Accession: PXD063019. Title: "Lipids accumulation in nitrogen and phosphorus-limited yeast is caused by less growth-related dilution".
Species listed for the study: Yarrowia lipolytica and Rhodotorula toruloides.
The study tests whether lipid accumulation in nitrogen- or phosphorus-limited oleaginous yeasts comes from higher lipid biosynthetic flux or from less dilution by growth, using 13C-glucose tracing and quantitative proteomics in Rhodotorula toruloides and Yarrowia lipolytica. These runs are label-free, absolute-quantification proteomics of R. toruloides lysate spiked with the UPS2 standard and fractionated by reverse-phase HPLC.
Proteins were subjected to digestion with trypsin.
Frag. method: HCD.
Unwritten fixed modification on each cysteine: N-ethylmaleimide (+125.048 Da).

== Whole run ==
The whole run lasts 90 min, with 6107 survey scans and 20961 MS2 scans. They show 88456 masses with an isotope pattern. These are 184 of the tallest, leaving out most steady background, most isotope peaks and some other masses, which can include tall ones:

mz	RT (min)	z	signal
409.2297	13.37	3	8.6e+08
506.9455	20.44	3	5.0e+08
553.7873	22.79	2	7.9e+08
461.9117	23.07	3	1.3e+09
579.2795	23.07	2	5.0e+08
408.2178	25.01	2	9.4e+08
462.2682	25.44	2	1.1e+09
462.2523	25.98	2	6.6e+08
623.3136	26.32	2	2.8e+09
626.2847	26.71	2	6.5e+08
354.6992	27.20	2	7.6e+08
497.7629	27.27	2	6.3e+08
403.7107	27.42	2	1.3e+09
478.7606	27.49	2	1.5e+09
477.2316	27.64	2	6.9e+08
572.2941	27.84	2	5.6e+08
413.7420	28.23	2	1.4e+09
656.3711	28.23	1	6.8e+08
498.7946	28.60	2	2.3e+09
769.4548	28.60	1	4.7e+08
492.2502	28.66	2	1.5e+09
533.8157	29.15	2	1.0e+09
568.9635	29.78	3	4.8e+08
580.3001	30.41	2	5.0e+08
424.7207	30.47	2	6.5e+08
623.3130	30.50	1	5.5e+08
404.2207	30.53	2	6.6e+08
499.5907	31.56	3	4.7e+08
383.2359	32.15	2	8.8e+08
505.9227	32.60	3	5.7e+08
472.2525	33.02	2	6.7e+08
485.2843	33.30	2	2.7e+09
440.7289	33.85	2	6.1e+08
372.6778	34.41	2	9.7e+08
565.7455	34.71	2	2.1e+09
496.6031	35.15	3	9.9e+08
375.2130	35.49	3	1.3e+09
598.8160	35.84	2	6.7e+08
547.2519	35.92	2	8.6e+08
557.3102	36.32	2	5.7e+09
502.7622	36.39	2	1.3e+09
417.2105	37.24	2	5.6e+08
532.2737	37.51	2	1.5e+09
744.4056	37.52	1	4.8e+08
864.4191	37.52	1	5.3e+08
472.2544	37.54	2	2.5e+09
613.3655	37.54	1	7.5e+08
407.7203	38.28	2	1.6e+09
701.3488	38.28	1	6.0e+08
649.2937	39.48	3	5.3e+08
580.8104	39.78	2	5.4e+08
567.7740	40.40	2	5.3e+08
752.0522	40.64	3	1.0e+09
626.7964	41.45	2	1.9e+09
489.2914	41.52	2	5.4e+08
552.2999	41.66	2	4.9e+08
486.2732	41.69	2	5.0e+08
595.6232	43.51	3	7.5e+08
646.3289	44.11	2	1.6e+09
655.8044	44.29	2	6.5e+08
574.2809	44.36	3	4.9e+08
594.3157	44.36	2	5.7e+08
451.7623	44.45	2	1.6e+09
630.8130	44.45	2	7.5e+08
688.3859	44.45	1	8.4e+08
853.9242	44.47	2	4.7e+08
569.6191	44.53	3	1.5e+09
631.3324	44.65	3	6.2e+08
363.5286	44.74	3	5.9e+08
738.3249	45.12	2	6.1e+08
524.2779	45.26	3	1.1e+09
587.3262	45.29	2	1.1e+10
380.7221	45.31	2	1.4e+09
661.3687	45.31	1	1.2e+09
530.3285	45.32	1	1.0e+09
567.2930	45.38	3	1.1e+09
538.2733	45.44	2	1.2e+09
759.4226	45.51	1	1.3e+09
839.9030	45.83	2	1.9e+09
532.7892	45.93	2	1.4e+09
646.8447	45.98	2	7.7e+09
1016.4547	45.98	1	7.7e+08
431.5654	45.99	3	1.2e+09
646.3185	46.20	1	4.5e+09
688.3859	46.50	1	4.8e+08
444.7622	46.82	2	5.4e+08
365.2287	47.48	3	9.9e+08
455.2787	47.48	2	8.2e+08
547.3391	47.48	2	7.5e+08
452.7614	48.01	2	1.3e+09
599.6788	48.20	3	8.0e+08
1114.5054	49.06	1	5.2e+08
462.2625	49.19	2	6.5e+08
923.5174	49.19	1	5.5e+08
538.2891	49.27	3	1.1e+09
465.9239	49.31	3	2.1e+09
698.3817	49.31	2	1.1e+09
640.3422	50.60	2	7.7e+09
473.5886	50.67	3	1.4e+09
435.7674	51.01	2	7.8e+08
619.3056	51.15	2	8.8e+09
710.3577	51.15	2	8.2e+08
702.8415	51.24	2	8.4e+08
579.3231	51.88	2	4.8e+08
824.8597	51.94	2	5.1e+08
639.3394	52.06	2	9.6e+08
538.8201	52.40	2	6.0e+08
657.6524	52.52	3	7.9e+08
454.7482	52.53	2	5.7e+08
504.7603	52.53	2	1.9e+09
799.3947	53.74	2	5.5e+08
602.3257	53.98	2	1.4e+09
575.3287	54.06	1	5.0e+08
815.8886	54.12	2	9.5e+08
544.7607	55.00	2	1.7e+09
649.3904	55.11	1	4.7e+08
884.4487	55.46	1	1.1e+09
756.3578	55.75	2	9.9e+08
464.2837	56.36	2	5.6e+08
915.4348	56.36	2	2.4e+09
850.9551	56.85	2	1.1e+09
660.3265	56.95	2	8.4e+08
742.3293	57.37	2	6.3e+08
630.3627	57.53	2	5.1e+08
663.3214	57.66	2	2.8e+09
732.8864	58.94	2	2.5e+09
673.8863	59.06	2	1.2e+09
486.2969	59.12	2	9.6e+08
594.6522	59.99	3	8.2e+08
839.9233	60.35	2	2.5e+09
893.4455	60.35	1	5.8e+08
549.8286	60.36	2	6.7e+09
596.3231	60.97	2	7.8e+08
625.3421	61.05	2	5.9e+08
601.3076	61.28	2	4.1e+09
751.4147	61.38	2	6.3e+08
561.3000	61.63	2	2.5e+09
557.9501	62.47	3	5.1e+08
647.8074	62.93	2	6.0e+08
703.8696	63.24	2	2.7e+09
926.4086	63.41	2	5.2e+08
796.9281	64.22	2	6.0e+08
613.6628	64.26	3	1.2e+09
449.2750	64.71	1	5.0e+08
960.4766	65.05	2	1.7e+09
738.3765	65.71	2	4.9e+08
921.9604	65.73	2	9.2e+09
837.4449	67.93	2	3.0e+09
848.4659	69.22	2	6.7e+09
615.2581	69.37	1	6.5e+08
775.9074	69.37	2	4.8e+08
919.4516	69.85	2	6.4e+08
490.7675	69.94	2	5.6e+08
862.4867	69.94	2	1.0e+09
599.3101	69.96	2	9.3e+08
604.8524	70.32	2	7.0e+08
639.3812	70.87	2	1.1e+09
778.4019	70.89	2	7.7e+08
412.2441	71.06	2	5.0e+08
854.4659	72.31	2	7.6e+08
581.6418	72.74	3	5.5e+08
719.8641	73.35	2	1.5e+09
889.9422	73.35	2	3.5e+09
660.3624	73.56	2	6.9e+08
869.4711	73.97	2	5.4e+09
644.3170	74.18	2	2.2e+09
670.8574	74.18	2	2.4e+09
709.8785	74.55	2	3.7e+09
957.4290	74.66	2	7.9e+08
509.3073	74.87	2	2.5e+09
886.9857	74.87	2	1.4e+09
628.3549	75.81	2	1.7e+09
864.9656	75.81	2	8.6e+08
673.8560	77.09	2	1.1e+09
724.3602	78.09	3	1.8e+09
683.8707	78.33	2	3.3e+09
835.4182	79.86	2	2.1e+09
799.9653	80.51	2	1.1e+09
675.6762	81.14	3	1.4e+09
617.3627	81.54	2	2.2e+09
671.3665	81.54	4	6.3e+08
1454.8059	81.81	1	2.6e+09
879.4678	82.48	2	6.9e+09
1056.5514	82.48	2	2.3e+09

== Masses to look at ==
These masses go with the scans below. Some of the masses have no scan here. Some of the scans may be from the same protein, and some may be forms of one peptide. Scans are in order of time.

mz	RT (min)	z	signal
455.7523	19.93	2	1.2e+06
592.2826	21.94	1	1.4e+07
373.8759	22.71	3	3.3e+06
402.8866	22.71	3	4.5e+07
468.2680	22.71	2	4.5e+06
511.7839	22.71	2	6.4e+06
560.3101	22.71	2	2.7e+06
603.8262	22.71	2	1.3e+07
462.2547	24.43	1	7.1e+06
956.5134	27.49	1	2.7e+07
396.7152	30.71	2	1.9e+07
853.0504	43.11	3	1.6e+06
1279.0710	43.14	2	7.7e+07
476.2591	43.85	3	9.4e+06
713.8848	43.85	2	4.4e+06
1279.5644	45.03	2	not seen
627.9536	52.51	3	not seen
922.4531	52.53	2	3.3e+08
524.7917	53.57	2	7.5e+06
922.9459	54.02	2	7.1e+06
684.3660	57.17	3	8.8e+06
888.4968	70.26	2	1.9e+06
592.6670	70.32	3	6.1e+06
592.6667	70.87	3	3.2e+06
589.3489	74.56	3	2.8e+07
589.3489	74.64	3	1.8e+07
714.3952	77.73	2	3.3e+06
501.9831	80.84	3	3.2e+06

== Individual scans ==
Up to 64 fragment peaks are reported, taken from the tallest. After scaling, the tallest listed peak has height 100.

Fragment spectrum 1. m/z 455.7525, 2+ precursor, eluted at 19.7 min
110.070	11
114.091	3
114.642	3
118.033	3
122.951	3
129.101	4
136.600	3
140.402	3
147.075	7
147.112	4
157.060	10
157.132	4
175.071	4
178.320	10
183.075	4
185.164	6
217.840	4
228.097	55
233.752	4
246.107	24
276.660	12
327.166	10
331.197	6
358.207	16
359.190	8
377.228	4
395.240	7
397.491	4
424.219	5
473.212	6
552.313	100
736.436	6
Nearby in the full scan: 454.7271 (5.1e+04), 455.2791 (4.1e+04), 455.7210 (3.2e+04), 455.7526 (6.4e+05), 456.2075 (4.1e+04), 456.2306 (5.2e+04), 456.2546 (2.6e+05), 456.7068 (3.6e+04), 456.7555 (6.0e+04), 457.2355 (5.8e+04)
Labelled peaks: {"552.313": "y5", "228.097": "b3-H2O", "246.107": "b3", "358.207": "y3", "276.660": "y5 2+", "157.060": "b2-H2O", "359.190": "b4", "147.075": "a2", "331.197": "a4", "736.436": "y7", "175.071": "b2", "129.101": "y1-H2O", "147.112": "y1"}
Peptide call: SSALPPPNK (0.99)
From: FGENESH: predicted gene_6.231 protein (FGENESH: predicted gene_6.231, A0A0K3CET5)

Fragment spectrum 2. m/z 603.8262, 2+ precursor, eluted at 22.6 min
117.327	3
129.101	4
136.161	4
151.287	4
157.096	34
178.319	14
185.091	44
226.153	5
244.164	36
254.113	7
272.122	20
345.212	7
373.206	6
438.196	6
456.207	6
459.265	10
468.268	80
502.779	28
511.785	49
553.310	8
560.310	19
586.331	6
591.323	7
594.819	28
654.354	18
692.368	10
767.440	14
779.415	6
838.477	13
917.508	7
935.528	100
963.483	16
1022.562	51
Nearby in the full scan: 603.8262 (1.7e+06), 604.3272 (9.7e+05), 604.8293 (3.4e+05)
Labelled peaks: {"935.528": "y9", "468.268": "y9 2+", "1022.562": "y10", "511.785": "y10 2+", "185.091": "b2", "244.164": "y2", "157.096": "a2", "502.779": "y10-H2O 2+", "594.819": "parent-H2O 2+", "272.122": "b3", "560.310": "y11 2+", "963.483": "b10", "767.440": "y7", "838.477": "y8", "459.265": "y9-H2O 2+", "553.310": "y5", "254.113": "b3-H2O", "345.212": "y3", "591.323": "internal PALTHA", "917.508": "y9-H2O", "226.153": "y2-H2O", "129.101": "y1-H2O"}
Peptide call: SPSPALTHATPK (0.99)
From: FGENESH: predicted gene_16.127 protein (FGENESH: predicted gene_16.127, A0A0K3CRV6)

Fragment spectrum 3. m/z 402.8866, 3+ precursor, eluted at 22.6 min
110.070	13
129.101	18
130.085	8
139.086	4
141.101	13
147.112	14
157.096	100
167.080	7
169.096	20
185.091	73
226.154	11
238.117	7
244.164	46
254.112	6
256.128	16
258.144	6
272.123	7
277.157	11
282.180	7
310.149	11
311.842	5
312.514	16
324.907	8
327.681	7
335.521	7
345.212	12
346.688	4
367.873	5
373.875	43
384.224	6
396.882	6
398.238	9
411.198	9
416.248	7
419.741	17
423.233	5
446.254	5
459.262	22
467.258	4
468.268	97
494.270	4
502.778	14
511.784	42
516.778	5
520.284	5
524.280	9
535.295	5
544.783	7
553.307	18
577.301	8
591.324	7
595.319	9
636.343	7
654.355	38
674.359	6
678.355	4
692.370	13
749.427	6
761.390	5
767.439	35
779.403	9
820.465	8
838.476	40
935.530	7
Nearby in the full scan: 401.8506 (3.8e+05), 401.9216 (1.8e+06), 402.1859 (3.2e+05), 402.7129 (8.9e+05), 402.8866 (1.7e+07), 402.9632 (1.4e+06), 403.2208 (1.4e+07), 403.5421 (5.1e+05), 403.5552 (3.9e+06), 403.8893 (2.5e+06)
Same neutral mass as scan 2, at another charge and at about the same time. Shared peaks include that scan's b3, y2, y3, y7, y8, y9, y9 2+ and y10 2+.
Labelled peaks: {"157.096": "a2", "468.268": "y9 2+", "185.091": "b2", "244.164": "y2", "373.875": "y11 3+", "511.784": "y10 2+", "838.476": "y8", "767.439": "y7", "459.262": "y9-H2O 2+", "169.096": "internal PA", "129.101": "y1-H2O", "419.741": "y8 2+", "312.514": "y9 3+", "256.128": "internal SPA", "147.112": "y1", "502.778": "y10-H2O 2+", "141.101": "internal PA-CO", "110.070": "H immonium", "345.212": "y3", "226.154": "y2-H2O", "277.157": "y5 2+", "310.149": "internal THA", "398.238": "y4-H2O", "411.198": "internal THAT", "820.465": "y8-H2O", "130.085": "y1-NH3", "238.117": "internal SPA-H2O", "416.248": "y4", "327.681": "y6 2+", "167.080": "b2-H2O", "282.180": "internal PAL", "272.123": "b3", "935.530": "y9", "591.324": "internal PALTHA", "384.224": "y7 2+", "254.112": "b3-H2O", "749.427": "y7-H2O", "396.882": "parent-H2O 3+", "423.233": "internal ALTH", "520.284": "internal PALTH"}
Peptide call: SPSPALTHATPK (0.99)
From: FGENESH: predicted gene_16.127 protein (FGENESH: predicted gene_16.127, A0A0K3CRV6)

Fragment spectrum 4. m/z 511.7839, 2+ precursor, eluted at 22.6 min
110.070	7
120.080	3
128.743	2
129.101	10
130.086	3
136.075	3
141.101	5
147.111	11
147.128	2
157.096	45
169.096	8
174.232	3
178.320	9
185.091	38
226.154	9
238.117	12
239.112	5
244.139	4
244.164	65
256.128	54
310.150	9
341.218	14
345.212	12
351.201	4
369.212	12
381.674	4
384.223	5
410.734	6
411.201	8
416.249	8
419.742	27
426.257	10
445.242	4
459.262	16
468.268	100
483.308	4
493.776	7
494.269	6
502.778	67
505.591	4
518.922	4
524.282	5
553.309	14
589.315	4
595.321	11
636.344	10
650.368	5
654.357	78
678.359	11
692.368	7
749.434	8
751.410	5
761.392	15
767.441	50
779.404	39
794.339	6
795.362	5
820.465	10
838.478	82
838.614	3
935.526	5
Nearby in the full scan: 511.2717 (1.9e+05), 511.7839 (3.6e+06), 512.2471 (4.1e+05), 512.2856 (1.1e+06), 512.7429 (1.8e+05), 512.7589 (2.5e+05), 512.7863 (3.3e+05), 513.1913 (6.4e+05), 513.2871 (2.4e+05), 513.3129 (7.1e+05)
Relative to scan 2, this peptide measures about 184.08 Da lighter. The two peak together, so the shorter may have broken off the longer in the ion source. The peaks in common include scan 2's b2, y2, y3, y5, y7, y8, y9 and y9 2+. Shifted by that mass, divided by the ion's charge: that scan's b10 to 779.404 (b8 here), y10 2+ to 419.742 (y8 2+ here).
Labelled peaks: {"468.268": "y9 2+", "838.478": "y8", "654.357": "y6", "502.778": "parent-H2O 2+", "244.164": "y2", "256.128": "b3", "767.441": "y7", "157.096": "a2", "779.404": "b8", "185.091": "b2", "419.742": "y8 2+", "459.262": "y9-H2O 2+", "761.392": "b8-H2O", "341.218": "a4", "553.309": "y5", "369.212": "b4", "238.117": "b3-H2O", "345.212": "y3", "147.111": "y1", "678.359": "b7", "820.465": "y8-H2O", "636.344": "y6-H2O", "129.101": "y1-H2O", "310.150": "internal THA", "226.154": "y2-H2O", "169.096": "internal PA", "416.249": "y4", "749.434": "y7-H2O", "411.201": "internal THAT", "110.070": "H immonium", "410.734": "y8-H2O 2+", "141.101": "internal PA-CO", "239.112": "internal TH", "384.223": "y7 2+", "935.526": "y9", "751.410": "a8", "351.201": "b4-H2O", "589.315": "b6-H2O", "130.086": "y1-NH3"}
Peptide call: SPALTHATPK (0.99)
From: FGENESH: predicted gene_16.127 protein (FGENESH: predicted gene_16.127, A0A0K3CRV6)

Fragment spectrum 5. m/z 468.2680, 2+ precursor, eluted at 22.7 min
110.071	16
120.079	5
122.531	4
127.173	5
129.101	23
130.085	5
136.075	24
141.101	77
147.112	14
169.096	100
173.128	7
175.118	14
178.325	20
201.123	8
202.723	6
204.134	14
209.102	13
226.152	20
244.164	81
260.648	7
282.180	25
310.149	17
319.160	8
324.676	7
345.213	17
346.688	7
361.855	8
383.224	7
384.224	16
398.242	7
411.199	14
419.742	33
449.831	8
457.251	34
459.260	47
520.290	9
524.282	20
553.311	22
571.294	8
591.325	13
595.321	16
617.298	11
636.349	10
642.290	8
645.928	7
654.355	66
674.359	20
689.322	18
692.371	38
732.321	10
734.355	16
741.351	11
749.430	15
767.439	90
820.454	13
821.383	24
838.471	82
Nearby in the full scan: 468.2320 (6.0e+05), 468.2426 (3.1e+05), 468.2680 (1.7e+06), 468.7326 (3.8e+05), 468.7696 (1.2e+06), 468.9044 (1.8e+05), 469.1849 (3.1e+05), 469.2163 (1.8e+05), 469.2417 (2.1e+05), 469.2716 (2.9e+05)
Relative to scan 4, the neutral mass is about 87.03 Da lighter. The two peak together, so the shorter may have broken off the longer in the ion source. Shared peaks include that scan's y2, y3, y5, y6, y7, y7 2+, y8 and y8 2+. Moved by the same mass: that scan's b3 to 169.096 (b2 here), b4 to 282.180 (b3 here), b7 to 591.325 (b6 here), b8 to 692.371 (b7 here).
Labelled peaks: {"169.096": "b2", "767.439": "y7", "838.471": "y8", "244.164": "y2", "141.101": "a2", "654.355": "y6", "459.260": "parent-H2O 2+", "692.371": "b7", "419.742": "y8 2+", "282.180": "b3", "129.101": "y1-H2O", "553.311": "y5", "674.359": "b7-H2O", "226.152": "y2-H2O", "345.213": "y3", "310.149": "internal THA", "384.224": "y7 2+", "110.071": "H immonium", "749.430": "y7-H2O", "147.112": "y1", "411.199": "internal THAT", "820.454": "y8-H2O", "209.102": "internal HA", "591.325": "b6", "636.349": "y6-H2O", "520.290": "b5", "383.224": "b4", "260.648": "b5 2+", "398.242": "y4-H2O", "346.688": "b7 2+", "130.085": "y1-NH3"}
Peptide call: PALTHATPK (0.99)
From: FGENESH: predicted gene_16.127 protein (FGENESH: predicted gene_16.127, A0A0K3CRV6)

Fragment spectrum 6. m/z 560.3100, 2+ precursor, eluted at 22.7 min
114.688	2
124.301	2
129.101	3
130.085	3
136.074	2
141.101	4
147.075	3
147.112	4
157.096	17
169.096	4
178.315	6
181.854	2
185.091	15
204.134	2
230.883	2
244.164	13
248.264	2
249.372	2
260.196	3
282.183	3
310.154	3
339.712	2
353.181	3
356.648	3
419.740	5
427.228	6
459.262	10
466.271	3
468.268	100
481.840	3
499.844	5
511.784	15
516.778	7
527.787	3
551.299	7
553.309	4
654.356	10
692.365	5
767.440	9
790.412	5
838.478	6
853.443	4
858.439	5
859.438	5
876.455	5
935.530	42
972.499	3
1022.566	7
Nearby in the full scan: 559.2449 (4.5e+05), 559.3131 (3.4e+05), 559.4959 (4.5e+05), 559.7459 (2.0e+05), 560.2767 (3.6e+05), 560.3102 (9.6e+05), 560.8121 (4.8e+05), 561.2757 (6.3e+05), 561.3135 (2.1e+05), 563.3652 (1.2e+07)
Against scan 2, the neutral mass is about 87.03 Da lighter. The two peak together, so the shorter may have broken off the longer in the ion source. The peaks in common include scan 2's y2, y5, y7, y8, y9, y9 2+, y10 and y10 2+. Shifted by that mass: that scan's b3 to 185.091 (b2 here), b10 to 876.455 (b9 here).
Labelled peaks: {"468.268": "y9 2+", "935.530": "y9", "157.096": "a2", "511.784": "y10 2+", "185.091": "b2", "244.164": "y2", "654.356": "y6", "459.262": "y9-H2O 2+", "767.440": "y7", "551.299": "parent-H2O 2+", "1022.566": "y10", "838.478": "y8", "876.455": "b9", "859.438": "b9-H2O iso1", "419.740": "y8 2+", "858.439": "b9-H2O", "147.112": "y1", "169.096": "internal PA", "141.101": "internal PA-CO", "553.309": "y5", "282.183": "internal PAL", "129.101": "y1-H2O", "353.181": "b4", "130.085": "y1-NH3", "466.271": "b5"}
Peptide call: PSPALTHATPK (0.99)
From: FGENESH: predicted gene_16.127 protein (FGENESH: predicted gene_16.127, A0A0K3CRV6)

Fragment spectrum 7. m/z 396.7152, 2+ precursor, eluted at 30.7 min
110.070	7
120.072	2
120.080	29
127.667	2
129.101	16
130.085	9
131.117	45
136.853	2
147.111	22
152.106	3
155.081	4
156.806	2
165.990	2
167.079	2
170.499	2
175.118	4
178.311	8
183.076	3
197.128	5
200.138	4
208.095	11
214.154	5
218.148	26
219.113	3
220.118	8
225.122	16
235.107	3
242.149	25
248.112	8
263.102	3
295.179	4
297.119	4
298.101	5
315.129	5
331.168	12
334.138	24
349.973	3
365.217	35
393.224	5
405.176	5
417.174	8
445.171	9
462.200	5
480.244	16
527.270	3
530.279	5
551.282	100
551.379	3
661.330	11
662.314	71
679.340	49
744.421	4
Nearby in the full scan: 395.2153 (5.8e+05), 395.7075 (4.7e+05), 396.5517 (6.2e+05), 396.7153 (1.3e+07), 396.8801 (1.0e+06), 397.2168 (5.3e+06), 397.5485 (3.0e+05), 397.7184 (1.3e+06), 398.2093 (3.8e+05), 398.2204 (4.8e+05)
Labelled peaks: {"551.282": "y5", "662.314": "y6-NH3", "679.340": "y6", "365.217": "y3", "120.080": "F immonium", "218.148": "y2", "242.149": "b2", "334.138": "internal ADF", "147.111": "y1", "225.122": "b2-NH3", "480.244": "y4", "129.101": "y1-H2O", "331.168": "y6-H2O 2+", "661.330": "y6-H2O", "130.085": "y1-NH3", "405.176": "internal ADFA", "462.200": "internal QADF", "315.129": "internal QAD", "214.154": "a2", "200.138": "y2-H2O", "295.179": "b3-H2O", "235.107": "internal DF-CO", "263.102": "internal DF", "219.113": "internal FA"}
Peptide call: LQADFAK (0.98)
From: FGENESH: predicted gene_16.127 protein (FGENESH: predicted gene_16.127, A0A0K3CRV6)

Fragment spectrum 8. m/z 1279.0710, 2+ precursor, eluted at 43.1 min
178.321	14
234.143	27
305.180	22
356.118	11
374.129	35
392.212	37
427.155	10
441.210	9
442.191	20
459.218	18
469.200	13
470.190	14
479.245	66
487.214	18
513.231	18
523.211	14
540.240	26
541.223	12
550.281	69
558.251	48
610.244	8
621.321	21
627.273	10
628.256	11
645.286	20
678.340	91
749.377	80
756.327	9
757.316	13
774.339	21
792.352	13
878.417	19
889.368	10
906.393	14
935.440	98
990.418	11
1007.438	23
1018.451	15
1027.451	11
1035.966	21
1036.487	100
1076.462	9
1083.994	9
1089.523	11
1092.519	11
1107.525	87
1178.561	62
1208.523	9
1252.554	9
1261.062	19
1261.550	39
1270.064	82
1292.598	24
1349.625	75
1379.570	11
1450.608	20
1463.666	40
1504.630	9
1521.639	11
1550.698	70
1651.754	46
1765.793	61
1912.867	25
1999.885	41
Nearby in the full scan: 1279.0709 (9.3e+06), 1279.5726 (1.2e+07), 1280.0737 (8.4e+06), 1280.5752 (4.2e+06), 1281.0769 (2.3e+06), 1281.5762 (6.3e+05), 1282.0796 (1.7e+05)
Labelled peaks: {"1036.487": "y12", "935.440": "y11", "678.340": "y8", "1107.525": "y13", "1270.064": "parent-H2O 2+", "749.377": "y9", "1349.625": "y16", "1550.698": "y18", "550.281": "y6", "479.245": "y5", "1178.561": "y14", "1765.793": "y20", "558.251": "b6", "1651.754": "y19", "1999.885": "y22", "1463.666": "y17", "392.212": "y4", "374.129": "b4", "234.143": "y2", "540.240": "b6-H2O", "1912.867": "y21", "1292.598": "y15", "1007.438": "b10", "305.180": "y3", "774.339": "b8-H2O", "621.321": "y7", "1035.966": "y23 2+", "1450.608": "b15", "645.286": "b7", "878.417": "y10", "487.214": "b5", "459.218": "a5", "906.393": "b9", "470.190": "b5-NH3", "792.352": "b8", "469.200": "b5-H2O", "541.223": "b6-NH3", "1027.451": "y23-NH3 2+", "1089.523": "y13-H2O", "356.118": "b4-H2O", "990.418": "b10-NH3", "628.256": "b7-NH3", "1092.519": "y24 2+", "1521.639": "b16", "1379.570": "b14", "627.273": "b7-H2O", "889.368": "b9-NH3", "1504.630": "b16-NH3", "1076.462": "b11-H2O", "1083.994": "y24-NH3 2+", "1208.523": "b12"}
Peptide call: SGNDLASFNTSNGNAATGEAGAASSASK (0.99)
From: FGENESH: predicted gene_6.231 protein (FGENESH: predicted gene_6.231, A0A0K3CET5)

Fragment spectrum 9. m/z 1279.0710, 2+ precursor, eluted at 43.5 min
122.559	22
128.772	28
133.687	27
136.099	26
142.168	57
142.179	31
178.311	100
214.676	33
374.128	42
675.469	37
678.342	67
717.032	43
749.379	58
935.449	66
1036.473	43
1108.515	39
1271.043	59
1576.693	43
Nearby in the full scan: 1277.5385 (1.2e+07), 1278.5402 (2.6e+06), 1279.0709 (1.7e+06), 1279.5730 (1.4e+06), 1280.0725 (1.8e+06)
Same precursor as scan 8 and at about the same time. The peaks in common include scan 8's b4, y8, y9, y11 and y12.
Labelled peaks: {"678.342": "y8", "935.449": "y11", "749.379": "y9", "1036.473": "y12", "374.128": "b4"}
Peptide call: SGNDLASFNTSNGNAATGEAGAASSASK (0.60); else none of these (0.40)
From: FGENESH: predicted gene_6.231 protein (FGENESH: predicted gene_6.231, A0A0K3CET5), if the peptide is right

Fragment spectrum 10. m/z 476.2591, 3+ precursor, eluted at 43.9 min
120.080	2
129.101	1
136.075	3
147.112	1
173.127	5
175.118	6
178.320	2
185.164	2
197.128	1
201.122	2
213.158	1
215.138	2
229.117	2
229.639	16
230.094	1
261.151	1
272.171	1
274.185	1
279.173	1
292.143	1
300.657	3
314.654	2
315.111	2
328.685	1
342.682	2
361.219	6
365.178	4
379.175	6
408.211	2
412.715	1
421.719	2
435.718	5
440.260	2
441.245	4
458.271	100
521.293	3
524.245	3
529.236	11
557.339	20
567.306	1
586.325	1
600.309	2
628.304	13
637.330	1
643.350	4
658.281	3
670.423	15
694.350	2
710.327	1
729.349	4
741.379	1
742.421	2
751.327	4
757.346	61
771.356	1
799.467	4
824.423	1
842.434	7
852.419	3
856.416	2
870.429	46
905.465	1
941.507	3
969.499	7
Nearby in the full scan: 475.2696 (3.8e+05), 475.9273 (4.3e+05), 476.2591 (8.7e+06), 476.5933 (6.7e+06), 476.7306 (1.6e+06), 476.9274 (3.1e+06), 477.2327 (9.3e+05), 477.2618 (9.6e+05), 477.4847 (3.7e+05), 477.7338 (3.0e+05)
Labelled peaks: {"458.271": "y4", "757.346": "b7", "870.429": "b8", "557.339": "y5", "229.639": "y4 2+", "670.423": "y6", "628.304": "b6", "529.236": "b5", "842.434": "a8", "969.499": "b9", "175.118": "y1", "379.175": "b7 2+", "361.219": "y3", "435.718": "b8 2+", "799.467": "y7", "441.245": "y4-NH3", "729.349": "a7", "941.507": "a9", "852.419": "b8-H2O", "185.164": "internal IV-CO", "440.260": "y4-H2O", "229.117": "internal EV", "201.122": "internal EV-CO", "600.309": "a6", "314.654": "b6 2+", "213.158": "internal IV", "274.185": "y2", "197.128": "internal VP", "279.173": "y5 2+"}
Peptide call: GREGEVEIVPSVR (0.99)
From: DNA replication complex GINS protein PSF2 (Rt10032_c18g6019, A0A511KNP5)

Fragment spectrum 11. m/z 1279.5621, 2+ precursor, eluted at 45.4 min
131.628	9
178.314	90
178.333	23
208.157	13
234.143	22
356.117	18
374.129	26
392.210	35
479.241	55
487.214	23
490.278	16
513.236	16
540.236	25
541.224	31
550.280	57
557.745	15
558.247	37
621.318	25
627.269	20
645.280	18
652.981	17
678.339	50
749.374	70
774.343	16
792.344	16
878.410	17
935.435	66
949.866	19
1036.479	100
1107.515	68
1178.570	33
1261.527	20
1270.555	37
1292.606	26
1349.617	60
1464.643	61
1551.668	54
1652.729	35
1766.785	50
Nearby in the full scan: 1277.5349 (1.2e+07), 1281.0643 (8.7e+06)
Compared with scan 8, the neutral mass is about 0.98 Da heavier. Shared peaks include scan 8's y9, y10, y11, y12, y13, y14, y15 and y16. Shifted by that mass: that scan's y17 to 1464.643, y18 to 1551.668, y19 to 1652.729, y20 to 1766.785.
Labelled peaks: {"1036.479": "y12", "749.374": "y9", "1107.515": "y13", "935.435": "y11", "1464.643": "y17", "1349.617": "y16", "550.280": "y6", "479.241": "y5", "1551.668": "y18", "678.339": "y8", "1766.785": "y20", "558.247": "b6", "1270.555": "parent-H2O 2+", "392.210": "y4", "1652.729": "y19", "1178.570": "y14", "541.224": "b6-NH3", "1292.606": "y15", "374.129": "b4", "540.236": "b6-H2O", "621.318": "y7", "487.214": "b5", "234.143": "y2", "627.269": "b7-H2O", "356.117": "b4-H2O", "645.280": "b7", "878.410": "y10", "792.344": "b8", "774.343": "b8-H2O"}
Peptide call: SGNDLASFNTSN[+0.9840]GNAATGEAGAASSASK (0.98)
From: FGENESH: predicted gene_6.231 protein (FGENESH: predicted gene_6.231, A0A0K3CET5)

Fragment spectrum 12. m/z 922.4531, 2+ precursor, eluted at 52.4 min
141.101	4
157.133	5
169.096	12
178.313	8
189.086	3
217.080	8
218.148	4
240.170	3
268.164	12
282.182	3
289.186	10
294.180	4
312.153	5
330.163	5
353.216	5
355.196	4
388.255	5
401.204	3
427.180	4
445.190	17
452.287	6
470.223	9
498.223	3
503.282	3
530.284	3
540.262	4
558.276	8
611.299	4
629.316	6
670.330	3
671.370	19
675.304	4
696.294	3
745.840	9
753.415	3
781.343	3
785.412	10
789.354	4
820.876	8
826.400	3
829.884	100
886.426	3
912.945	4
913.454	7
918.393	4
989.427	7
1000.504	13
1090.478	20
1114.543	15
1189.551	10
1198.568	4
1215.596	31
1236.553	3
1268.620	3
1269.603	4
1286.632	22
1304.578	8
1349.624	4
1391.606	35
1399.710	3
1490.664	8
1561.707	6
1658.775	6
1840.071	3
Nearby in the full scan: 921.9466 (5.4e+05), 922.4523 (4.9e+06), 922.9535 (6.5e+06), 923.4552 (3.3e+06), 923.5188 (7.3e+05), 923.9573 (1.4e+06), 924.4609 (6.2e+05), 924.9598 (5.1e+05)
Labelled peaks: {"1215.596": "y12", "1286.632": "y13", "671.370": "y7", "445.190": "b4", "1114.543": "y11", "1000.504": "y10", "289.186": "y3", "785.412": "y8", "558.276": "b5", "217.080": "b2", "913.454": "parent-H2O 2+", "629.316": "b6", "312.153": "b3-H2O", "388.255": "y4", "330.163": "b3", "1198.568": "y12-NH3", "611.299": "b6-H2O", "427.180": "b4-H2O", "1269.603": "y13-NH3", "540.262": "b5-H2O", "218.148": "y2", "1399.710": "y14", "1268.620": "y13-H2O", "826.400": "b8-H2O", "189.086": "a2", "530.284": "a5", "503.282": "y5", "401.204": "internal DLAT"}
Peptide call: DTLDLATNSQNPADVAAK (0.99)
From: a variant or close relative of FGENESH: predicted gene_6.231 protein (FGENESH: predicted gene_6.231, A0A0K3CET5)

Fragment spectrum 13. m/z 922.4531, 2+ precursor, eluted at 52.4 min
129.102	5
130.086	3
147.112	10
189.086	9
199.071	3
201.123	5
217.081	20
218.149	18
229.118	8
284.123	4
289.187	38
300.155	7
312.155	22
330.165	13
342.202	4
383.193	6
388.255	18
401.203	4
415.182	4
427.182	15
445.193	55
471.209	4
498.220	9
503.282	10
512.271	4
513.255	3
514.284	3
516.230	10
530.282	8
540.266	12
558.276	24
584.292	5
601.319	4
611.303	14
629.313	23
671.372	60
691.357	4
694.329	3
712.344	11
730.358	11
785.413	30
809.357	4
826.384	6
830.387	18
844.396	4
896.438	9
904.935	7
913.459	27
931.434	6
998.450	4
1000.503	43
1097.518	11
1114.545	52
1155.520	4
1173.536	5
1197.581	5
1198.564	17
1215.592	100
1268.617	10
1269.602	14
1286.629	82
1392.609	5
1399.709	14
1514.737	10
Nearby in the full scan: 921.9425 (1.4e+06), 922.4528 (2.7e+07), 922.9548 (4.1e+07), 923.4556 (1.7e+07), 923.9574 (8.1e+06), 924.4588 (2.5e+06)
Same precursor as scan 12 and at about the same time. Shared peaks include scan 12's y5, y7, y8, y10, y11, y12, y13 and y14.
Labelled peaks: {"1215.592": "y12", "1286.629": "y13", "671.372": "y7", "445.193": "b4", "1114.545": "y11", "1000.503": "y10", "289.187": "y3", "785.413": "y8", "558.276": "b5", "629.313": "b6", "312.155": "b3-H2O", "217.081": "b2", "388.255": "y4", "218.149": "y2", "1198.564": "y12-NH3", "427.182": "b4-H2O", "611.303": "b6-H2O", "1269.602": "y13-NH3", "1399.709": "y14", "330.165": "b3", "540.266": "b5-H2O", "730.358": "b7", "1097.518": "y11-NH3", "712.344": "b7-H2O", "1514.737": "y15", "1268.617": "y13-H2O", "147.112": "y1", "503.282": "y5", "189.086": "a2", "896.438": "y9-NH3", "229.118": "internal LD", "530.282": "a5", "300.155": "internal DLA", "383.193": "internal PADV", "826.384": "b8-H2O", "931.434": "b9", "129.102": "y1-H2O", "1173.536": "b11", "201.123": "y2-NH3", "1197.581": "y12-H2O", "401.203": "internal DLAT", "691.357": "y14-H2O 2+", "284.123": "internal PAD", "342.202": "internal LDL", "601.319": "a6", "1155.520": "b11-H2O", "844.396": "b8", "199.071": "b2-H2O", "130.086": "y1-NH3"}
Peptide call: DTLDLATNSQNPADVAAK (0.99)
From: a variant or close relative of FGENESH: predicted gene_6.231 protein (FGENESH: predicted gene_6.231, A0A0K3CET5)

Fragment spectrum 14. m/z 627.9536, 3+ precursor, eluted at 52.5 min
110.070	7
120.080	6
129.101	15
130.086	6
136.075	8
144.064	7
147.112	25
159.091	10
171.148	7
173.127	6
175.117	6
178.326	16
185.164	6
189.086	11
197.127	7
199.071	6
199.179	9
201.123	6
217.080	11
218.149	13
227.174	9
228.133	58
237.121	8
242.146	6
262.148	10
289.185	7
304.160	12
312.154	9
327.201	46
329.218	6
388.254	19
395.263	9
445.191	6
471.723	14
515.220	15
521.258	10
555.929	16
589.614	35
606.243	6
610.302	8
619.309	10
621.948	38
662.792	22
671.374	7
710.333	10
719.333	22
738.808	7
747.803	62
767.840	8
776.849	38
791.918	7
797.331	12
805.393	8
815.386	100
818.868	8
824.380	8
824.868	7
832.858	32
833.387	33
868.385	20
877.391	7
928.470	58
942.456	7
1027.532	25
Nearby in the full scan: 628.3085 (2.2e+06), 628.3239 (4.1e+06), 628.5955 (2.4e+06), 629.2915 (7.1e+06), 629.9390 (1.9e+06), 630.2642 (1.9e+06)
Labelled peaks: {"621.948": "parent-H2O 3+", "776.849": "y15 2+", "589.614": "y17 3+", "833.387": "y16 2+", "147.112": "y1", "662.792": "y13 2+", "719.333": "y14 2+", "388.254": "y4", "555.929": "y16 3+", "129.101": "y1-H2O", "218.149": "y2", "189.086": "a2", "217.080": "b2", "710.333": "y14-H2O 2+", "312.154": "b3-H2O", "767.840": "y15-H2O 2+", "824.380": "y16-H2O 2+", "824.868": "y16-NH3 2+", "289.185": "y3", "242.146": "internal VAA", "199.071": "b2-H2O", "201.123": "y2-NH3", "445.191": "b4", "130.086": "y1-NH3"}
Peptide call: DTLDLATNSQNPADVAAK with a calcium ion in place of two protons (+37.947 Da); the site is not settled (0.40); else none of these (0.60)
From: a variant or close relative of FGENESH: predicted gene_6.231 protein (FGENESH: predicted gene_6.231, A0A0K3CET5), if the peptide is right

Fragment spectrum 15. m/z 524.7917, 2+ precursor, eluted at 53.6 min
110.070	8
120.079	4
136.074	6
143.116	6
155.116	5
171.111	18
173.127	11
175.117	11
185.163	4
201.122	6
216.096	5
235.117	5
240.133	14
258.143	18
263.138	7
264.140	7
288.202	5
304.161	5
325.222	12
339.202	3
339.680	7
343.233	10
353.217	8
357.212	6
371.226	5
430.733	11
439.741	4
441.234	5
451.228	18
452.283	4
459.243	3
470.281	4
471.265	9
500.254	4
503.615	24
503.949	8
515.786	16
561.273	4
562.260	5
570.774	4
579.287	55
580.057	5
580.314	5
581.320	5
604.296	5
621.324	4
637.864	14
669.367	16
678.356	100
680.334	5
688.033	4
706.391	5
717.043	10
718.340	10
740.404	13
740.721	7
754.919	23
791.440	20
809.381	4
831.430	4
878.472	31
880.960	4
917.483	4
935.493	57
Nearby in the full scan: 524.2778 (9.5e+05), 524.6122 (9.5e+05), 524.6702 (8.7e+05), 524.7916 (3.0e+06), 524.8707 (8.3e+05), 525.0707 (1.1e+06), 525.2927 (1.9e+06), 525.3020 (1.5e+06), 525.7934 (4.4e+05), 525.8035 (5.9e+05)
Labelled peaks: {"678.356": "y5", "935.493": "y8", "579.287": "y4", "878.472": "y7", "791.440": "y6", "451.228": "y3", "171.111": "b2", "258.143": "b3", "515.786": "parent-H2O 2+", "240.133": "b3-H2O", "430.733": "y7-H2O 2+", "173.127": "internal SI-CO", "175.117": "y1", "343.233": "a4", "353.217": "b4-H2O", "339.680": "y5 2+", "357.212": "internal GSIV", "143.116": "a2", "201.122": "internal SI", "581.320": "b6-NH3", "304.161": "y2", "562.260": "y4-NH3", "371.226": "b4", "561.273": "y4-H2O", "917.483": "y8-H2O", "452.283": "b5-H2O", "120.079": "F immonium", "439.741": "y7 2+", "459.243": "y8-H2O 2+"}
Peptide call: LGSIVQFER (0.99)
From: Uncharacterized protein (FGENESH: predicted gene_7.472, A0A0K3CLZ6)

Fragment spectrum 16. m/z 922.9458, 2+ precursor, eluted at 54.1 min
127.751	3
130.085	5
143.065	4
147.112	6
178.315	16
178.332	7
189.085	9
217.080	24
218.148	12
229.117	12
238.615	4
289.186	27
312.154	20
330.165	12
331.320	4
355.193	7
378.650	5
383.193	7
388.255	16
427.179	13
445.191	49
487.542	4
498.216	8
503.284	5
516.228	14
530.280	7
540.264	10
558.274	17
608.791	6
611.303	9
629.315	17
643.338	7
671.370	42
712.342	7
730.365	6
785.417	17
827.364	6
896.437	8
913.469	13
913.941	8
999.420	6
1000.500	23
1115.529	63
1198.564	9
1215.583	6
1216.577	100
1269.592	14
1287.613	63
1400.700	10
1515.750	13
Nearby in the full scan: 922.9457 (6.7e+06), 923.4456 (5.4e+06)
Compared with scan 12, the neutral mass is about 0.99 Da heavier. Recurring here: scan 12's b6, y2, y3, y4, y5, y7, y8 and y10. Moved by the same mass: that scan's y11 to 1115.529, y12 to 1216.577, y13 to 1287.613, y14 to 1400.700.
Labelled peaks: {"1216.577": "y12", "1287.613": "y13", "1115.529": "y11", "445.191": "b4", "671.370": "y7", "289.186": "y3", "217.080": "b2", "1000.500": "y10", "312.154": "b3-H2O", "629.315": "b6", "785.417": "y8", "558.274": "b5", "388.255": "y4", "1269.592": "y13-H2O", "913.469": "y9", "427.179": "b4-H2O", "330.165": "b3", "218.148": "y2", "229.117": "internal LD", "540.264": "b5-H2O", "1400.700": "y14", "1198.564": "y12-H2O", "189.085": "a2", "611.303": "b6-H2O", "913.941": "parent-H2O 2+", "896.437": "y9-NH3", "530.280": "a5", "383.193": "internal PADV", "712.342": "b7-H2O", "827.364": "b8-H2O", "730.365": "b7", "608.791": "y12 2+", "147.112": "y1", "503.284": "y5", "130.085": "y1-NH3"}
Peptide call: DTLDLATN[+0.9840]SQNPADVAAK (0.99)
From: a variant or close relative of FGENESH: predicted gene_6.231 protein (FGENESH: predicted gene_6.231, A0A0K3CET5)

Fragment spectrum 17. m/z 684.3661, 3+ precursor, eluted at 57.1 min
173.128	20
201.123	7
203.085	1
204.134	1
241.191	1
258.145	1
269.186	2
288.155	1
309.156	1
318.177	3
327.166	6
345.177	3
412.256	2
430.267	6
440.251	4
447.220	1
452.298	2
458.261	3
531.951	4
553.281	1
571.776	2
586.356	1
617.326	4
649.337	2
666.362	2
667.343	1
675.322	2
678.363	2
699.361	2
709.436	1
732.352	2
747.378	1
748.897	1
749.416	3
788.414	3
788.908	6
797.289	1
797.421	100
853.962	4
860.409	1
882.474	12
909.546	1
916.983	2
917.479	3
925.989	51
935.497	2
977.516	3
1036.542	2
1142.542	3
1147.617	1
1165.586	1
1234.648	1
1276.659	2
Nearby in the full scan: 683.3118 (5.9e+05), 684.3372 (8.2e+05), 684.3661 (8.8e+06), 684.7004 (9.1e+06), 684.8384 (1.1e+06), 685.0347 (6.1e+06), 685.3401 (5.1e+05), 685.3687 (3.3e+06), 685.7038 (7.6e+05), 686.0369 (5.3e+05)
Labelled peaks: {"797.421": "y15 2+", "925.989": "y18 2+", "173.128": "a2", "882.474": "y17 2+", "201.123": "b2", "788.908": "y15-NH3 2+", "327.166": "b4-H2O", "430.267": "a5", "440.251": "b5-H2O", "617.326": "y6", "853.962": "y16 2+", "345.177": "b4", "1142.542": "y11", "458.261": "b5", "788.414": "y15-H2O 2+", "318.177": "y3", "917.479": "y18-NH3 2+", "678.363": "parent-H2O 3+", "571.776": "y11 2+", "916.983": "y18-H2O 2+", "699.361": "y13 2+", "732.352": "y7", "452.298": "internal PVRV", "447.220": "y4", "258.145": "internal LSG", "748.897": "y14 2+", "204.134": "y2", "288.155": "b3", "909.546": "b9", "860.409": "y8"}
Peptide call: SLSGLPVRVPGQQDGLENGK (0.99)
From: FGENESH: predicted gene_6.231 protein (FGENESH: predicted gene_6.231, A0A0K3CET5)

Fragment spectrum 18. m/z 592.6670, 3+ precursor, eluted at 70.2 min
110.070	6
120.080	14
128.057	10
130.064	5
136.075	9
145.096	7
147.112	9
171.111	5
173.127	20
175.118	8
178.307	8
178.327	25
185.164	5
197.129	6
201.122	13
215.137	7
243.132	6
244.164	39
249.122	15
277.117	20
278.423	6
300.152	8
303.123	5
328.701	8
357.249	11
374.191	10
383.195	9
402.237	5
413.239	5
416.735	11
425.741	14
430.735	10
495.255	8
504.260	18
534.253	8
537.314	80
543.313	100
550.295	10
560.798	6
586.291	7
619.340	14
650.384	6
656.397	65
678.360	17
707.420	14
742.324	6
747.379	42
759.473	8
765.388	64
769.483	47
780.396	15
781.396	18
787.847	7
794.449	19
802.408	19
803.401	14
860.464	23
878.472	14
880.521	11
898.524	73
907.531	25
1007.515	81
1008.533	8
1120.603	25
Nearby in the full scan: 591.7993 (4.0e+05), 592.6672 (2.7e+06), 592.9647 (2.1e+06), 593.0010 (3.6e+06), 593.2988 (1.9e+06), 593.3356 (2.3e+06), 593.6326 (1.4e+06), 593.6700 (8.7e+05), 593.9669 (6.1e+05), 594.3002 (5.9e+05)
Labelled peaks: {"543.313": "y5", "1007.515": "b9", "898.524": "y8", "656.397": "y6", "765.388": "b7", "769.483": "y7", "747.379": "b7-H2O", "244.164": "y2", "1120.603": "b10", "860.464": "b8-H2O", "173.127": "internal SI-CO", "504.260": "b9 2+", "678.360": "b6", "878.472": "b8", "201.122": "internal SI", "357.249": "y3", "880.521": "y8-H2O", "374.191": "b7-H2O 2+", "430.735": "b8-H2O 2+", "550.295": "b5", "383.195": "b7 2+", "147.112": "y1", "300.152": "internal LGE", "328.701": "y6 2+", "495.255": "b9-H2O 2+", "215.137": "internal IE-CO", "243.132": "internal IE", "110.070": "H immonium", "560.798": "b10 2+", "413.239": "internal EILG", "185.164": "a2", "171.111": "internal LG"}
Peptide call: LVHAEQSIEILGELPK (0.99)
From: RHTO0S01e04896g1_1 (RHTO0S_01e04896g, A0A061ADP5)

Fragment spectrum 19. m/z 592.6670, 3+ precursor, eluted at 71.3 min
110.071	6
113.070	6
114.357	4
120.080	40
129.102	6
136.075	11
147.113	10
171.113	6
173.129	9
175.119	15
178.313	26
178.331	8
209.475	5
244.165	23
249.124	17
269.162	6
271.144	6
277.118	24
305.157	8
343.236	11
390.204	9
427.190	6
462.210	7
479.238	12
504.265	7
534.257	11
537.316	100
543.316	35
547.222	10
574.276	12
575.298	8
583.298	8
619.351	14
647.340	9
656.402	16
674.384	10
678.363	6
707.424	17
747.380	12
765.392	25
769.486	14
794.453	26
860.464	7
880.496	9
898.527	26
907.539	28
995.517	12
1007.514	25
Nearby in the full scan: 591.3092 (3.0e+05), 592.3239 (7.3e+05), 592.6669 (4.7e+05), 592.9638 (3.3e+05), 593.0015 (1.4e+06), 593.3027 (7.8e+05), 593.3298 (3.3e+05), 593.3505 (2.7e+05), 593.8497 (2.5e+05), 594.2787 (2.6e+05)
The same precursor as scan 18. Shared peaks include that scan's b9, b9 2+, y1, y2, y5, y6, y7 and y8.
Labelled peaks: {"543.316": "y5", "898.527": "y8", "1007.514": "b9", "765.392": "b7", "244.165": "y2", "656.402": "y6", "769.486": "y7", "747.380": "b7-H2O", "147.113": "y1", "860.464": "b8-H2O", "504.265": "b9 2+", "678.363": "b6", "129.102": "y1-H2O", "110.071": "H immonium"}
Peptide call: LVHAEQSIEILGELPK (0.99)
From: RHTO0S01e04896g1_1 (RHTO0S_01e04896g, A0A061ADP5)

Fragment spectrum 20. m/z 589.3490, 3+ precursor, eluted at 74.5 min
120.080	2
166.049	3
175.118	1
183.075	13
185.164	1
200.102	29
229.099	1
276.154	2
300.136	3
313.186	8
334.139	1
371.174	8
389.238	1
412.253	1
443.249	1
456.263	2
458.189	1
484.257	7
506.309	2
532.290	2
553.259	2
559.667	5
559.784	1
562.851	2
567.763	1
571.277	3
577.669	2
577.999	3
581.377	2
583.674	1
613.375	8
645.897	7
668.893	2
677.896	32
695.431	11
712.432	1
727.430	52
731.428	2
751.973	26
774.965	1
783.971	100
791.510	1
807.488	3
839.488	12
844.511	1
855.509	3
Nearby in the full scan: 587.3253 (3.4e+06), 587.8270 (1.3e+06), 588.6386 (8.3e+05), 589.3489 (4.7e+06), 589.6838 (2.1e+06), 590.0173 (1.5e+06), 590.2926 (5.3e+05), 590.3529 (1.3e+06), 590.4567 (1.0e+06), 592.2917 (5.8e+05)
Labelled peaks: {"783.971": "y13 2+", "727.430": "y12 2+", "677.896": "y11 2+", "200.102": "b2", "751.973": "y13-CH4SO 2+", "183.075": "b2-NH3", "839.488": "y14-NH3 2+", "695.431": "y12-CH4SO 2+", "313.186": "b3", "613.375": "y10 2+", "645.897": "y11-CH4SO 2+", "855.509": "y7", "456.263": "b8 2+", "562.851": "y9 2+", "668.893": "y11-H2O 2+", "581.377": "y5-CH4SO", "532.290": "y4", "506.309": "y8 2+", "583.674": "parent-NH3 3+", "791.510": "y7-CH4SO", "774.965": "y13-H2O 2+", "175.118": "y1", "412.253": "b4", "443.249": "internal LVET"}
Peptide call: AQLVETIRPILPM[+15.9949]IR (0.99)
From: FGENESH: predicted gene_6.231 protein (FGENESH: predicted gene_6.231, A0A0K3CET5)

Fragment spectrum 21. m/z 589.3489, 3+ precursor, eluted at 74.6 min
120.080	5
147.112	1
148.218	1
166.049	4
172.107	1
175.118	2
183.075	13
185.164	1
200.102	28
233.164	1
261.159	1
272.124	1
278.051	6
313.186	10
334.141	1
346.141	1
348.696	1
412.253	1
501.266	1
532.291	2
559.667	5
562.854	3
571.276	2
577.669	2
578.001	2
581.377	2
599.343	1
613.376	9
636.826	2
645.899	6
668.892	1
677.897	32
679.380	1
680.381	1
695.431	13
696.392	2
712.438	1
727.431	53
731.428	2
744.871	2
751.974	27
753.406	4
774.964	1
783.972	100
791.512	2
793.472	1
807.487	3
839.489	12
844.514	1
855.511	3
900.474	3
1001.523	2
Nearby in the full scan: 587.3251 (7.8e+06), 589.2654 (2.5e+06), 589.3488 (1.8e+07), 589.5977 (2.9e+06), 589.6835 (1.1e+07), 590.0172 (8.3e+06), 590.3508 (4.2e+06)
Same precursor as scan 20 and at about the same time. The peaks in common include that scan's y1, y4, y7, y9 2+, y10 2+, y11 2+, y12 2+ and y13 2+.
Labelled peaks: {"783.972": "y13 2+", "727.431": "y12 2+", "677.897": "y11 2+", "200.102": "b2", "751.974": "y13-CH4SO 2+", "695.431": "y12-CH4SO 2+", "183.075": "b2-NH3", "839.489": "y14-NH3 2+", "313.186": "b3", "613.376": "y10 2+", "645.899": "y11-CH4SO 2+", "855.511": "y7", "562.854": "y9 2+", "581.377": "y5-CH4SO", "175.118": "y1", "532.291": "y4", "791.512": "y7-CH4SO", "774.964": "y13-H2O 2+", "668.892": "y11-H2O 2+", "412.253": "b4", "172.107": "a2"}
Peptide call: AQLVETIRPILPM[+15.9949]IR (0.99)
From: FGENESH: predicted gene_6.231 protein (FGENESH: predicted gene_6.231, A0A0K3CET5)

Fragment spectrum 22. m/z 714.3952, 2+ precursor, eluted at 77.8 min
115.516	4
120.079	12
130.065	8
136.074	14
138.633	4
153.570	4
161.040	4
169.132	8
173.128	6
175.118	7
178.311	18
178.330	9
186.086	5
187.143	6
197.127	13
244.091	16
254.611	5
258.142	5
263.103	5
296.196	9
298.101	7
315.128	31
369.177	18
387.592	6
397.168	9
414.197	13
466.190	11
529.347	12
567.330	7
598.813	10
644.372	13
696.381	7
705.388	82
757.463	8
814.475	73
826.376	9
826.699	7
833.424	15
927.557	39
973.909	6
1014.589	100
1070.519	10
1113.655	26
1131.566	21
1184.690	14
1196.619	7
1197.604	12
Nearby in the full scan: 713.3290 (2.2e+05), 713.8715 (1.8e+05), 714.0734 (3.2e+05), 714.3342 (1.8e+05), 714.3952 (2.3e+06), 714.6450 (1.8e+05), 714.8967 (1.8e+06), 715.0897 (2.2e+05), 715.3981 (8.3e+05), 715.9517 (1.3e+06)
Labelled peaks: {"1014.589": "y10", "705.388": "parent-H2O 2+", "814.475": "y8", "927.557": "y9", "315.128": "b3", "1113.655": "y11", "244.091": "b2", "1184.690": "y12", "414.197": "b4", "644.372": "y6", "529.347": "y5", "397.168": "b4-NH3", "757.463": "y7", "175.118": "y1", "298.101": "b3-NH3", "258.142": "internal AVS"}
Peptide call: QDAVSLGLDLAAVR (0.99)
From: FGENESH: predicted gene_16.127 protein (FGENESH: predicted gene_16.127, A0A0K3CRV6)

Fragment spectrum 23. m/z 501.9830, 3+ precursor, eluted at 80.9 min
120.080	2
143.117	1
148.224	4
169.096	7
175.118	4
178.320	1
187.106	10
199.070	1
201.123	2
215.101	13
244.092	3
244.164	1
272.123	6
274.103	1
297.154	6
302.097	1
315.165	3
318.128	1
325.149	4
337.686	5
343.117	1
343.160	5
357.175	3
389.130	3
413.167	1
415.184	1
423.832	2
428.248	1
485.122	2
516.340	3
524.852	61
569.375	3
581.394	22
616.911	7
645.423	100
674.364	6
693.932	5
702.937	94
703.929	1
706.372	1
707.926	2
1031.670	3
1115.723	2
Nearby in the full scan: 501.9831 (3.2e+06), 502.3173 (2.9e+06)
Labelled peaks: {"645.423": "y12 2+", "702.937": "y13 2+", "524.852": "y9 2+", "581.394": "y10 2+", "215.101": "b2", "187.106": "a2", "616.911": "y11 2+", "169.096": "internal PA", "272.123": "b3", "693.932": "y13-H2O 2+", "343.160": "b4", "325.149": "b4-H2O", "175.118": "y1", "244.092": "internal DGA", "569.375": "y5", "516.340": "y9-NH3 2+", "315.165": "a4", "357.175": "internal DGAI", "1031.670": "y9-NH3"}
Peptide call: VDGAIPLRIPAILR (0.99)
From: R3H-associated N-terminal domain-containing protein (FGENESH: predicted gene_11.3, A0A0K3CR13)

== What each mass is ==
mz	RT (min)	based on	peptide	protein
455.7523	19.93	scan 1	SSALPPPNK	FGENESH: predicted gene_6.231 protein (A0A0K3CET5)
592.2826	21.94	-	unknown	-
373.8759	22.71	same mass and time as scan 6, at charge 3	PSPALTHATPK	FGENESH: predicted gene_16.127 protein (A0A0K3CRV6)
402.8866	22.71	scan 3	SPSPALTHATPK	FGENESH: predicted gene_16.127 protein (A0A0K3CRV6)
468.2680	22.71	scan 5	PALTHATPK	FGENESH: predicted gene_16.127 protein (A0A0K3CRV6)
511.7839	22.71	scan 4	SPALTHATPK	FGENESH: predicted gene_16.127 protein (A0A0K3CRV6)
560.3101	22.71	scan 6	PSPALTHATPK	FGENESH: predicted gene_16.127 protein (A0A0K3CRV6)
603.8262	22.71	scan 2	SPSPALTHATPK	FGENESH: predicted gene_16.127 protein (A0A0K3CRV6)
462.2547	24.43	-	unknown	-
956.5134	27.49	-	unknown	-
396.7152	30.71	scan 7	LQADFAK	FGENESH: predicted gene_16.127 protein (A0A0K3CRV6)
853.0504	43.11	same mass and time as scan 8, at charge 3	SGNDLASFNTSNGNAATGEAGAASSASK	FGENESH: predicted gene_6.231 protein (A0A0K3CET5)
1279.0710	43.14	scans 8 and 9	SGNDLASFNTSNGNAATGEAGAASSASK	FGENESH: predicted gene_6.231 protein (A0A0K3CET5)
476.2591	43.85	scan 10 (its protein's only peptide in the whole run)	GREGEVEIVPSVR	DNA replication complex GINS protein PSF2 (A0A511KNP5) (rests on one peptide)
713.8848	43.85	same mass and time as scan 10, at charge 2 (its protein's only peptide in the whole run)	GREGEVEIVPSVR	DNA replication complex GINS protein PSF2 (A0A511KNP5) (rests on one peptide)
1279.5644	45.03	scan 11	SGNDLASFNTSN[+0.9840]GNAATGEAGAASSASK	FGENESH: predicted gene_6.231 protein (A0A0K3CET5)
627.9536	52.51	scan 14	DTLDLATNSQNPADVAAK and a calcium ion in place of two protons (+37.947 Da), position not fixed by the fragments (only a guess)	a variant or close relative of FGENESH: predicted gene_6.231 protein (A0A0K3CET5), if the peptide is right
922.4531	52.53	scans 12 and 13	DTLDLATNSQNPADVAAK	a variant or close relative of FGENESH: predicted gene_6.231 protein (A0A0K3CET5)
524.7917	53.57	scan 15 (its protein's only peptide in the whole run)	LGSIVQFER	Uncharacterized protein (A0A0K3CLZ6) (rests on one peptide)
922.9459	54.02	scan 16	DTLDLATN[+0.9840]SQNPADVAAK	a variant or close relative of FGENESH: predicted gene_6.231 protein (A0A0K3CET5)
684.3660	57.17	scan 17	SLSGLPVRVPGQQDGLENGK	FGENESH: predicted gene_6.231 protein (A0A0K3CET5)
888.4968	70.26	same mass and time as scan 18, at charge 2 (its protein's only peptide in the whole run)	LVHAEQSIEILGELPK	RHTO0S01e04896g1_1 (A0A061ADP5) (rests on one peptide)
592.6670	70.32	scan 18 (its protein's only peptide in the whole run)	LVHAEQSIEILGELPK	RHTO0S01e04896g1_1 (A0A061ADP5) (rests on one peptide)
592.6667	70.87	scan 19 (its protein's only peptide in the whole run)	LVHAEQSIEILGELPK	RHTO0S01e04896g1_1 (A0A061ADP5) (rests on one peptide)
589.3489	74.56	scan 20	AQLVETIRPILPM[+15.9949]IR	FGENESH: predicted gene_6.231 protein (A0A0K3CET5)
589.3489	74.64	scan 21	AQLVETIRPILPM[+15.9949]IR	FGENESH: predicted gene_6.231 protein (A0A0K3CET5)
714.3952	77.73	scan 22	QDAVSLGLDLAAVR	FGENESH: predicted gene_16.127 protein (A0A0K3CRV6)
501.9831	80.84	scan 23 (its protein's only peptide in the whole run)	VDGAIPLRIPAILR	R3H-associated N-terminal domain-containing protein (A0A0K3CR13) (rests on one peptide)

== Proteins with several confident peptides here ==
- Scans 1, 8, 11, 12, 13, 16, 17, 20 and 21: 5 peptides of FGENESH: predicted gene_6.231 protein (FGENESH: predicted gene_6.231, A0A0K3CET5) or of its close relatives. Scans 9 and 14 may belong here too.
- Scans 2, 3, 4, 5, 6, 7 and 22: 6 peptides of FGENESH: predicted gene_16.127 protein (FGENESH: predicted gene_16.127, A0A0K3CRV6). These scans cover residues 328-339, 648-654 and 1296-1309 of its 1482 residues.